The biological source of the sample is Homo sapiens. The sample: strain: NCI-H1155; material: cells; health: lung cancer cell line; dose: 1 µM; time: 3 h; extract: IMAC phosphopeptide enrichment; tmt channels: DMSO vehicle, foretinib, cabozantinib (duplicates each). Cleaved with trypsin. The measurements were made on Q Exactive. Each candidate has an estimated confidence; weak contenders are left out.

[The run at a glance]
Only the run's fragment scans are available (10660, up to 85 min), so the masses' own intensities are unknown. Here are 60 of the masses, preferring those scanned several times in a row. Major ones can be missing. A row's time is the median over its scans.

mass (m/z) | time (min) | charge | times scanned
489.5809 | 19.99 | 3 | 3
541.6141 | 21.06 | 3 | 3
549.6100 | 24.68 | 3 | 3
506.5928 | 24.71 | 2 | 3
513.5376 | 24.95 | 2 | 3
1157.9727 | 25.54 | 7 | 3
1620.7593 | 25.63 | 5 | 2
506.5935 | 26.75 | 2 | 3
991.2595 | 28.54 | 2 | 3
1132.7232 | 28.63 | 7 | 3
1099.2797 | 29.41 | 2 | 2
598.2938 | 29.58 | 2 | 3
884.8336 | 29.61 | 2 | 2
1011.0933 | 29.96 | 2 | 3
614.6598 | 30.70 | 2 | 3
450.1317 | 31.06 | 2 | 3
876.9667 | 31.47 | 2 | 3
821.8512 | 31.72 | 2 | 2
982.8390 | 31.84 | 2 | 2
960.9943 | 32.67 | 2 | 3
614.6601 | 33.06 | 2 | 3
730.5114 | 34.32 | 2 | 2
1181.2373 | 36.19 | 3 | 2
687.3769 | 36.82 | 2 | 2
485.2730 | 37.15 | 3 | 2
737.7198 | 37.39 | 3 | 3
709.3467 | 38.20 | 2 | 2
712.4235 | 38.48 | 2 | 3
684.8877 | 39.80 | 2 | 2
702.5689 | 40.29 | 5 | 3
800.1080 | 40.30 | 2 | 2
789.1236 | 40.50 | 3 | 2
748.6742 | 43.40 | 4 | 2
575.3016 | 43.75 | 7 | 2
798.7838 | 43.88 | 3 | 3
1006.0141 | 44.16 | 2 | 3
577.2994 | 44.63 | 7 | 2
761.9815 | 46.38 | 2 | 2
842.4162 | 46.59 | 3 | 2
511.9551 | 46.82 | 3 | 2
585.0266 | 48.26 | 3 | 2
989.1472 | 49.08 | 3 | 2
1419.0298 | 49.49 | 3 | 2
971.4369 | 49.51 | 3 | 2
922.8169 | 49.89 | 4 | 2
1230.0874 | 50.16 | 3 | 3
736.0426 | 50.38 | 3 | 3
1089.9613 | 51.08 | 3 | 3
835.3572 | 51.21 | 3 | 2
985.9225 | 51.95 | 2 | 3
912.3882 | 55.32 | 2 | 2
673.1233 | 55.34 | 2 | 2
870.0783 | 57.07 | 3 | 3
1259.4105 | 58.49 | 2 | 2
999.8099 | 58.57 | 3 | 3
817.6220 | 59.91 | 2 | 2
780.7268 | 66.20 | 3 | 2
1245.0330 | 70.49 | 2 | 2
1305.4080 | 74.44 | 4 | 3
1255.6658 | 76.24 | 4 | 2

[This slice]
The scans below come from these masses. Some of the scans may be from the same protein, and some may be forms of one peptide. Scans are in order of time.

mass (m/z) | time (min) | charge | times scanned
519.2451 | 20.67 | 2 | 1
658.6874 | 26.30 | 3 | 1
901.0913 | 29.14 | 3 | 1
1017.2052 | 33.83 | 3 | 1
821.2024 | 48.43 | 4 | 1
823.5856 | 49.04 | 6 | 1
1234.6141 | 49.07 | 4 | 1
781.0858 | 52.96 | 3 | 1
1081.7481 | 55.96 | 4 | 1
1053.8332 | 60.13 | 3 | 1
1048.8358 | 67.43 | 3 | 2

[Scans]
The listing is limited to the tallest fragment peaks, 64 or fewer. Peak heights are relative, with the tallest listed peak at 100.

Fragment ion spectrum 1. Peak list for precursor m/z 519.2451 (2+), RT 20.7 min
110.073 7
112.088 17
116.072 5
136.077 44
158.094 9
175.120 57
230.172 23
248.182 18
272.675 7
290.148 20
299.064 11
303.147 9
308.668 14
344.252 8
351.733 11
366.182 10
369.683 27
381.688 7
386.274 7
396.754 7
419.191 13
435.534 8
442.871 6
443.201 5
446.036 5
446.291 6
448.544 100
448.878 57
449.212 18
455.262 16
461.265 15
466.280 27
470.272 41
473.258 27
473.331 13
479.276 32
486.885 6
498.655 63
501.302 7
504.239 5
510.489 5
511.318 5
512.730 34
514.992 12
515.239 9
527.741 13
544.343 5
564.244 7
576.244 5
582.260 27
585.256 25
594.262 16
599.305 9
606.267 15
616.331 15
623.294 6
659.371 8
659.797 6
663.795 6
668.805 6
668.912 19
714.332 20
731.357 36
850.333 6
Annotation: no ion series assigned
Best match: no reliable match

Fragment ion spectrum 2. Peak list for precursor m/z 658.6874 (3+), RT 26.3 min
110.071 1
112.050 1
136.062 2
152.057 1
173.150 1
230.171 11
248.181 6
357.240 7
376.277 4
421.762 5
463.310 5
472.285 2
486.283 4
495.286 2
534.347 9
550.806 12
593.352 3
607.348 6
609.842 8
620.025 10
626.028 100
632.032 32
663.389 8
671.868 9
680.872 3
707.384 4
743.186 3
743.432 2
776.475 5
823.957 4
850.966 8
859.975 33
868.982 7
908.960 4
Annotation: 376.277 = y1; 463.310 = y2; 534.347 = y3; 663.389 = y4; 776.475 = y5; 357.240 = b3-98^2+; 421.762 = b4-98^2+; 486.283 = b5-98^2+; 550.806 = b6-98^2+; 607.348 = b7-98^2+; 671.868 = b8-98^2+; 707.384 = b9-98^2+; 626.028 = precursor-98^3+; 230.171 = whole tag
Best match: [+229.1629]-GK[+229.1629]S[+79.9663]EEELEASK[+229.1629] (confident, 99%)

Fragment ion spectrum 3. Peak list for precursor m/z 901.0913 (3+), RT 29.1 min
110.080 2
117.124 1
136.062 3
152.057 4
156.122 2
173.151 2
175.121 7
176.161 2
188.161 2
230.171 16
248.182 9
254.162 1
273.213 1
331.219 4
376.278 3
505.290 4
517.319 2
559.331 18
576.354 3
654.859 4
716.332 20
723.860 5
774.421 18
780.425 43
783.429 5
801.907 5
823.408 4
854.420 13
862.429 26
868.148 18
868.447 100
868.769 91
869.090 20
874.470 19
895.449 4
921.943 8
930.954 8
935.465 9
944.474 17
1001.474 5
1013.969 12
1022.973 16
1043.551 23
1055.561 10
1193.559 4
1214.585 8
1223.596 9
Annotation: 175.121 = y1; 716.332 = y5; 1193.559 = y10; 723.860 = y12^2+; 801.907 = y13^2+; 930.954 = y15^2+; 331.219 = b1; 559.331 = b3; 921.943 = y15-18^2+; 1022.973 = y17-98^2+; 1001.474 = b7-98; 944.474 = b15-98^2+; 230.171 = whole tag
Best match: [+229.1629]-TLDS[+79.9663]DEERPRPAPPDWSHMR (fairly confident, 90%)

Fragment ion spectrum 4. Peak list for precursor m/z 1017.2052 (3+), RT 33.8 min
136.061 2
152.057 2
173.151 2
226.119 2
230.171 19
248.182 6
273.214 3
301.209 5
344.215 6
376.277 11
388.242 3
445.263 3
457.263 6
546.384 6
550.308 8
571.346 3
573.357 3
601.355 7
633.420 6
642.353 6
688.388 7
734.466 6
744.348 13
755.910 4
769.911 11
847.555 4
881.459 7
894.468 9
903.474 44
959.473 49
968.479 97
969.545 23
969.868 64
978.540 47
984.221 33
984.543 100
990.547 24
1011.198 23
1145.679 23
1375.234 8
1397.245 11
Annotation: 376.277 = y1; 546.384 = y3; 633.420 = y4; 734.466 = y5; 847.555 = y6; 1145.679 = y9; 344.215 = b1; 445.263 = b2; 601.355 = b4; 688.388 = b5; 550.308 = b9^2+; 642.353 = b11^2+; 769.911 = b14^2+; 903.474 = b17-98^2+; 573.357 = a4; 1011.198 = precursor-17^3+; 230.171 = whole tag
Best match: [+229.1629]-NTGVSPASRPSPGTPTS[+79.9663]PSNLTSGLK[+229.1629] with an M+1 precursor (fairly confident, 95%)

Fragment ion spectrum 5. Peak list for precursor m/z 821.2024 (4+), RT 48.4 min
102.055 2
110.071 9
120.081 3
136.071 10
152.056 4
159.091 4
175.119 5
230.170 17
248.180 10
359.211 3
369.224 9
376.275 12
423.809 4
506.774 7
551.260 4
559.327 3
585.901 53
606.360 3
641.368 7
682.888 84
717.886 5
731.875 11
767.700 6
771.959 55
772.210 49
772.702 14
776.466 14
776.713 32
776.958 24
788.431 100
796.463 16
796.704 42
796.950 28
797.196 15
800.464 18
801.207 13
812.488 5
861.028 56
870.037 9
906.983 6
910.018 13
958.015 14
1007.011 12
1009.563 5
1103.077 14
Annotation: 376.275 = y1; 423.809 = y3^2+; 585.901 = y6^2+; 910.018 = y12^2+; 359.211 = b1; 559.327 = b3; 800.464 = b5; 641.368 = b9^2+; 731.875 = b10^2+; 906.983 = b14^2+; 861.028 = y12-98^2+; 682.888 = b10-98^2+; 1007.011 = b16-98^2+; 796.463 = precursor-98^4+; 102.055 = imm(E); 230.170 = whole tag
Best match: [+229.1629]-ESLLQPEVRT[+79.9663]PPVGMS[+79.9663]PQVLK[+229.1629]K[+229.1629] with an M+1 precursor (fairly confident, 85%); or another sequence or form (doubtful, 15%)

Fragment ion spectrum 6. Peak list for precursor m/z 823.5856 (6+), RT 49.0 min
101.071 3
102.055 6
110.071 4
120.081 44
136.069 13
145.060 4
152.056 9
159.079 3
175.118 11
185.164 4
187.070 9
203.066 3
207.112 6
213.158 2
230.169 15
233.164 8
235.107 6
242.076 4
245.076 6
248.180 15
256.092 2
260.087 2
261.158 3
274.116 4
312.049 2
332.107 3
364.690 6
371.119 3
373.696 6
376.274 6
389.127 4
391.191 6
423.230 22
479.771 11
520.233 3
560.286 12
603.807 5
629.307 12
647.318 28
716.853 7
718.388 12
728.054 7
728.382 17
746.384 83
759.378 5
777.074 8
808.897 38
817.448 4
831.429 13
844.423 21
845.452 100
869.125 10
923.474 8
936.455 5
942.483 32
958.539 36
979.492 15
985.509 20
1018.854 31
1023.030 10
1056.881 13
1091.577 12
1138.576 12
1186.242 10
Annotation: 175.118 = y1; 391.191 = y3; 520.233 = y4; 603.807 = y8^2+; 716.853 = y10^2+; 808.897 = y12^2+; 844.423 = y13^2+; 1023.030 = y14^2+; 1091.577 = y15^2+; 728.054 = y15^3+; 777.074 = y16^3+; 831.429 = y17^3+; 869.125 = y18^3+; 923.474 = y19^3+; 942.483 = y20^3+; 1018.854 = y22^3+; 560.286 = b3; 647.318 = b4; 746.384 = b5; 845.452 = b6; 958.539 = b7; 629.307 = b4-18; 728.382 = b5-18; 718.388 = a5; 145.060 = int SG; 185.164 = int VI-28; 187.070 = int GE; 203.066 = int DS; 207.112 = int FS-28; 213.158 = int VI; 233.164 = int IF-28; 235.107 = int FS; 242.076 = int GSD-18; 245.076 = int DE; 260.087 = int GSD; 261.158 = int IF; 332.107 = int SDE; 389.127 = int EGSD; 101.071 = imm(Q); 102.055 = imm(E); 110.071 = imm(H); 120.081 = imm(F); 230.169 = whole tag
Best match: [+229.1629]-NTDSVVIFSGEGSDELTQGYIYFHK[+229.1629]APSPEK[+229.1629]AEEESER with an M+3 precursor (fairly confident, 95%); or [+229.1629]-NTDSVVIFSGEGSDELTQ[+0.9840]GYIYFHK[+229.1629]APSPEK[+229.1629]AEEESER with an M+2 precursor (doubtful, 5%)
A deamidated peptide is hard to tell from a heavier isotope of the unmodified one.

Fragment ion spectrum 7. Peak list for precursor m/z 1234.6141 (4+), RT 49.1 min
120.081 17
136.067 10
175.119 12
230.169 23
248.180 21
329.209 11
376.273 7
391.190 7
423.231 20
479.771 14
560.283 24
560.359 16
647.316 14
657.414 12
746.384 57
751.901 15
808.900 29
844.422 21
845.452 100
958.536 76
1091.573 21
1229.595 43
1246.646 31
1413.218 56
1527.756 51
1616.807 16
Annotation: 175.119 = y1; 391.190 = y3; 1616.807 = y12; 808.900 = y12^2+; 844.422 = y13^2+; 1091.573 = y15^2+; 1246.646 = y17^2+; 1413.218 = y20^2+; 1527.756 = y22^2+; 560.283 = b3; 647.316 = b4; 746.384 = b5; 845.452 = b6; 958.536 = b7; 1229.595 = precursor-18^4+; 120.081 = imm(F); 230.169 = whole tag
Best match: [+229.1629]-NTDSVVIFSGEGSDELTQGYIYFHK[+229.1629]APSPEK[+229.1629]AEEESER with an M+2 precursor (leaning, 75%); or [+229.1629]-NTDSVVIFSGEGSDELTQ[+0.9840]GYIYFHK[+229.1629]APSPEK[+229.1629]AEEESER with an M+1 precursor (doubtful, 15%)
A deamidated peptide is hard to tell from a heavier isotope of the unmodified one.

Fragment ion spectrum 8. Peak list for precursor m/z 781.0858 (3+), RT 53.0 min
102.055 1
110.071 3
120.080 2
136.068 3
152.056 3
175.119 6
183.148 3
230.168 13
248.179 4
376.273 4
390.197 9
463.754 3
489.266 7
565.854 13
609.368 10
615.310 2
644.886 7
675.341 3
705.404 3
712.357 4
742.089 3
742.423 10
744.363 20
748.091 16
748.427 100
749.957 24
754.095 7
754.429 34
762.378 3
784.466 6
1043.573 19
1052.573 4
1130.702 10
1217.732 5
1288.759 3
Annotation: 175.119 = y1; 1130.702 = y8; 565.854 = y8^2+; 1217.732 = y9; 609.368 = y9^2+; 1288.759 = y10; 644.886 = y10^2+; 749.957 = y12^2+; 784.466 = y13-98^2+; 748.427 = precursor-98^3+; 230.168 = whole tag
Best match: [+229.1629]-C[+58.0055]VWS[+79.9663]PLASPSTSILK[+229.1629]R (fairly confident, 90%)

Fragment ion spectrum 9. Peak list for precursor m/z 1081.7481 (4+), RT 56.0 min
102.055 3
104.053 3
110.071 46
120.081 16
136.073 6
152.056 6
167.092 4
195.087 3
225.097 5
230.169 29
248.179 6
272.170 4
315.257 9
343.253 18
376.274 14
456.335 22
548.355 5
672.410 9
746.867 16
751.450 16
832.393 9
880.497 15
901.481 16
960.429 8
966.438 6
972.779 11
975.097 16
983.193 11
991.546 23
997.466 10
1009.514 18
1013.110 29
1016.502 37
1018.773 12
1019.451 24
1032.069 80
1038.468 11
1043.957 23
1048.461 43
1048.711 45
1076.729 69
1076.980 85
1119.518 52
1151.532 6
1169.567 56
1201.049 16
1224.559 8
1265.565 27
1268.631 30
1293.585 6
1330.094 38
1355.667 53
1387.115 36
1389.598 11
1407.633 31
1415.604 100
Annotation: 751.450 = y4; 880.497 = y5; 972.779 = y22^3+; 343.253 = b1; 456.335 = b2; 672.410 = b4; 901.481 = b6; 1016.502 = b7; 1407.633 = b10; 1119.518 = b17^2+; 1201.049 = b18^2+; 1265.565 = b19^2+; 1330.094 = b20^2+; 1387.115 = b21^2+; 1415.604 = b22^2+; 1018.773 = b24^3+; 315.257 = a1; 1076.980 = precursor-18^4+; 167.092 = int GH-28; 195.087 = int GH; 225.097 = int HS; 102.055 = imm(E); 104.053 = imm(M); 110.071 = imm(H); 120.081 = imm(F); 136.073 = imm(Y); 230.169 = whole tag
Best match: [+229.1629]-LISENDDFEDMVVTREDYEENGHSVC[+58.0055]EEK[+229.1629]FDI with an M+1 precursor (leaning, 70%); or [+229.1629]-LISENDDFEDMVVTREDYEEN[+0.9840]GHSVC[+58.0055]EEK[+229.1629]FDI (doubtful, 20%)
A deamidated peptide is hard to tell from a heavier isotope of the unmodified one.

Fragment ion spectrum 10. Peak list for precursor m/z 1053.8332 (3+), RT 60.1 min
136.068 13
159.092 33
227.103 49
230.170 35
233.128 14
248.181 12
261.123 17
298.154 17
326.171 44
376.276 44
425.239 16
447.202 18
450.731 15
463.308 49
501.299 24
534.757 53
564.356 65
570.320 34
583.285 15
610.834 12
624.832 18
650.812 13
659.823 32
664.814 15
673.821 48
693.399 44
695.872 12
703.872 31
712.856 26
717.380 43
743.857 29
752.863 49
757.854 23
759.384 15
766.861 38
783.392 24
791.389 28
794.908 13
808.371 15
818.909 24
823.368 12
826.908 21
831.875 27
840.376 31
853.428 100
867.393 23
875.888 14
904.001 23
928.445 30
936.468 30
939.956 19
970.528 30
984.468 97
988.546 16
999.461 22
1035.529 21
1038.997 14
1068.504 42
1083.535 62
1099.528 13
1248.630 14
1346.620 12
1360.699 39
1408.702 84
Annotation: 376.276 = y1; 463.308 = y2; 564.356 = y3; 693.399 = y4; 501.299 = b2; 928.445 = b5; 673.821 = b9^2+; 766.861 = b10^2+; 840.376 = b11^2+; 570.320 = b3-98; 988.546 = b7-98; 1068.504 = b7-18; 534.757 = b7-18^2+; 583.285 = b8-18^2+; 624.832 = b9-98^2+; 664.814 = b9-18^2+; 757.854 = b10-18^2+; 791.389 = b11-98^2+; 826.908 = b12-98^2+; 939.956 = b14-98^2+; 227.103 = int PE; 233.128 = int PY-28; 261.123 = int PY; 326.171 = int PEV; 425.239 = int PEVV; 447.202 = int PYW; 159.092 = imm(W); 230.170 = whole tag
Best match: [+229.1629]-RDS[+79.9663]FIGTPYWM[+15.9949]APEVVMC[+58.0055]ETSK[+229.1629] (tentative, 55%); or [+229.1629]-RDSFIGT[+79.9663]PYWM[+15.9949]APEVVMC[+58.0055]ETSK[+229.1629] (doubtful, 35%)
The site of the modification is ambiguous.

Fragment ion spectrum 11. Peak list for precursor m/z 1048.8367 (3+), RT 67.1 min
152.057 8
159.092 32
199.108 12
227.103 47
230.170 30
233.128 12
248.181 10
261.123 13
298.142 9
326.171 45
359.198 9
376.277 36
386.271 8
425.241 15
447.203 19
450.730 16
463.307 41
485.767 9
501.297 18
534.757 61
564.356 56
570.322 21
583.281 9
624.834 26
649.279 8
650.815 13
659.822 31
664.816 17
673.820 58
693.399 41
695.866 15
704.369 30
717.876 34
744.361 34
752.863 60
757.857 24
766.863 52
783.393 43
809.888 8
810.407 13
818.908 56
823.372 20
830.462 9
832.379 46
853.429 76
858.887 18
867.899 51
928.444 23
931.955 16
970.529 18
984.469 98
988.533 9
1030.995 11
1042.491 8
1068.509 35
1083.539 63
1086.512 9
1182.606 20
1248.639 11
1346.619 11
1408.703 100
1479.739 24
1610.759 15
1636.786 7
Annotation: 376.277 = y1; 463.307 = y2; 564.356 = y3; 693.399 = y4; 386.271 = b1; 501.297 = b2; 928.444 = b5; 1086.512 = b7; 1346.619 = b9; 673.820 = b9^2+; 766.863 = b10^2+; 832.379 = b11^2+; 867.899 = b12^2+; 570.322 = b3-98; 359.198 = b4-98^2+; 830.462 = b5-98; 988.533 = b7-98; 1068.509 = b7-18; 534.757 = b7-18^2+; 583.281 = b8-18^2+; 624.834 = b9-98^2+; 664.816 = b9-18^2+; 717.876 = b10-98^2+; 757.857 = b10-18^2+; 783.393 = b11-98^2+; 823.372 = b11-18^2+; 818.908 = b12-98^2+; 858.887 = b12-18^2+; 931.955 = b14-98^2+; 1042.491 = precursor-18^3+; 199.108 = int TP; 227.103 = int PE; 233.128 = int PY-28; 261.123 = int PY; 298.142 = int APE; 326.171 = int PEV; 425.241 = int PEVV; 447.203 = int PYW; 649.279 = int PYWMA; 159.092 = imm(W); 230.170 = whole tag
Best match: [+229.1629]-RDS[+79.9663]FIGTPYWMAPEVVMC[+58.0055]ETSK[+229.1629] with an M+1 precursor (fairly confident, 90%)

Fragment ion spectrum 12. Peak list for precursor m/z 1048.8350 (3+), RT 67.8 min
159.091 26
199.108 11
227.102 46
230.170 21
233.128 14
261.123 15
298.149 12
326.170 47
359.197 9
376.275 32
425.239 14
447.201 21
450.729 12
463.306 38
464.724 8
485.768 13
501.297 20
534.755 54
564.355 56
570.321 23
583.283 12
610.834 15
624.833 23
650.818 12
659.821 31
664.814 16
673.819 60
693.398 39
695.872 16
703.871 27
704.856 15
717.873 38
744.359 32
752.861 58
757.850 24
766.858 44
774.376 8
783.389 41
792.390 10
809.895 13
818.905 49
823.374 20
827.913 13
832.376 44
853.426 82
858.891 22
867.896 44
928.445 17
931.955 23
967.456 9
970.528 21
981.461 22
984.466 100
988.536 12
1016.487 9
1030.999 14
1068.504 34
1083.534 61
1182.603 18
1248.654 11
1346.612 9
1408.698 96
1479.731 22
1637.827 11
Annotation: 376.275 = y1; 463.306 = y2; 564.355 = y3; 693.398 = y4; 501.297 = b2; 928.445 = b5; 464.724 = b5^2+; 673.819 = b9^2+; 766.858 = b10^2+; 832.376 = b11^2+; 867.896 = b12^2+; 570.321 = b3-98; 359.197 = b4-98^2+; 967.456 = b6-18; 988.536 = b7-98; 1068.504 = b7-18; 534.755 = b7-18^2+; 583.283 = b8-18^2+; 1248.654 = b9-98; 624.833 = b9-98^2+; 664.814 = b9-18^2+; 717.873 = b10-98^2+; 757.850 = b10-18^2+; 783.389 = b11-98^2+; 823.374 = b11-18^2+; 818.905 = b12-98^2+; 858.891 = b12-18^2+; 931.955 = b14-98^2+; 199.108 = int TP; 227.102 = int PE; 233.128 = int PY-28; 261.123 = int PY; 326.170 = int PEV; 425.239 = int PEVV; 447.201 = int PYW; 159.091 = imm(W); 230.170 = whole tag
Best match: [+229.1629]-RDS[+79.9663]FIGTPYWMAPEVVMC[+58.0055]ETSK[+229.1629] with an M+1 precursor (fairly confident, 90%)

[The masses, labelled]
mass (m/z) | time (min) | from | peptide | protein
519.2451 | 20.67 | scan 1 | unknown | -
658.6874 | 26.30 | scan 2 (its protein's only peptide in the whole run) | [+229.1629]-GK[+229.1629]S[+79.9663]EEELEASK[+229.1629] | MICAL3 (rests on one peptide)
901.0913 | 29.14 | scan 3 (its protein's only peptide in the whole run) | [+229.1629]-TLDS[+79.9663]DEERPRPAPPDWSHMR | HIRIP3 (rests on one peptide)
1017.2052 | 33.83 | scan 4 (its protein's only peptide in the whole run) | [+229.1629]-NTGVSPASRPSPGTPTS[+79.9663]PSNLTSGLK[+229.1629] with an M+1 precursor | RPRD2 (rests on one peptide)
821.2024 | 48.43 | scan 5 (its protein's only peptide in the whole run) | [+229.1629]-ESLLQPEVRT[+79.9663]PPVGMS[+79.9663]PQVLK[+229.1629]K[+229.1629] with an M+1 precursor | KIF26B (rests on one peptide)
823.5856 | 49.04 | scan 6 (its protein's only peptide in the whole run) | [+229.1629]-NTDSVVIFSGEGSDELTQGYIYFHK[+229.1629]APSPEK[+229.1629]AEEESER with an M+3 precursor | ASNS (rests on one peptide)
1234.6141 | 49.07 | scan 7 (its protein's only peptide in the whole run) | [+229.1629]-NTDSVVIFSGEGSDELTQGYIYFHK[+229.1629]APSPEK[+229.1629]AEEESER with an M+2 precursor (uncertain) | ASNS (rests on one peptide)
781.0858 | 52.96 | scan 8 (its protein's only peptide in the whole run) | [+229.1629]-C[+58.0055]VWS[+79.9663]PLASPSTSILK[+229.1629]R | RIF1 (rests on one peptide)
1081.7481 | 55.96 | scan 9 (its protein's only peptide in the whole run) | [+229.1629]-LISENDDFEDMVVTREDYEENGHSVC[+58.0055]EEK[+229.1629]FDI with an M+1 precursor (uncertain) | ACTR6 (rests on one peptide)
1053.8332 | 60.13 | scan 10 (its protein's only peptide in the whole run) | [+229.1629]-RDS[+79.9663]FIGTPYWM[+15.9949]APEVVMC[+58.0055]ETSK[+229.1629] (site uncertain) | SLK (rests on one peptide)
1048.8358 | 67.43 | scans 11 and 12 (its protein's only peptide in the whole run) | [+229.1629]-RDS[+79.9663]FIGTPYWMAPEVVMC[+58.0055]ETSK[+229.1629] with an M+1 precursor | SLK (rests on one peptide)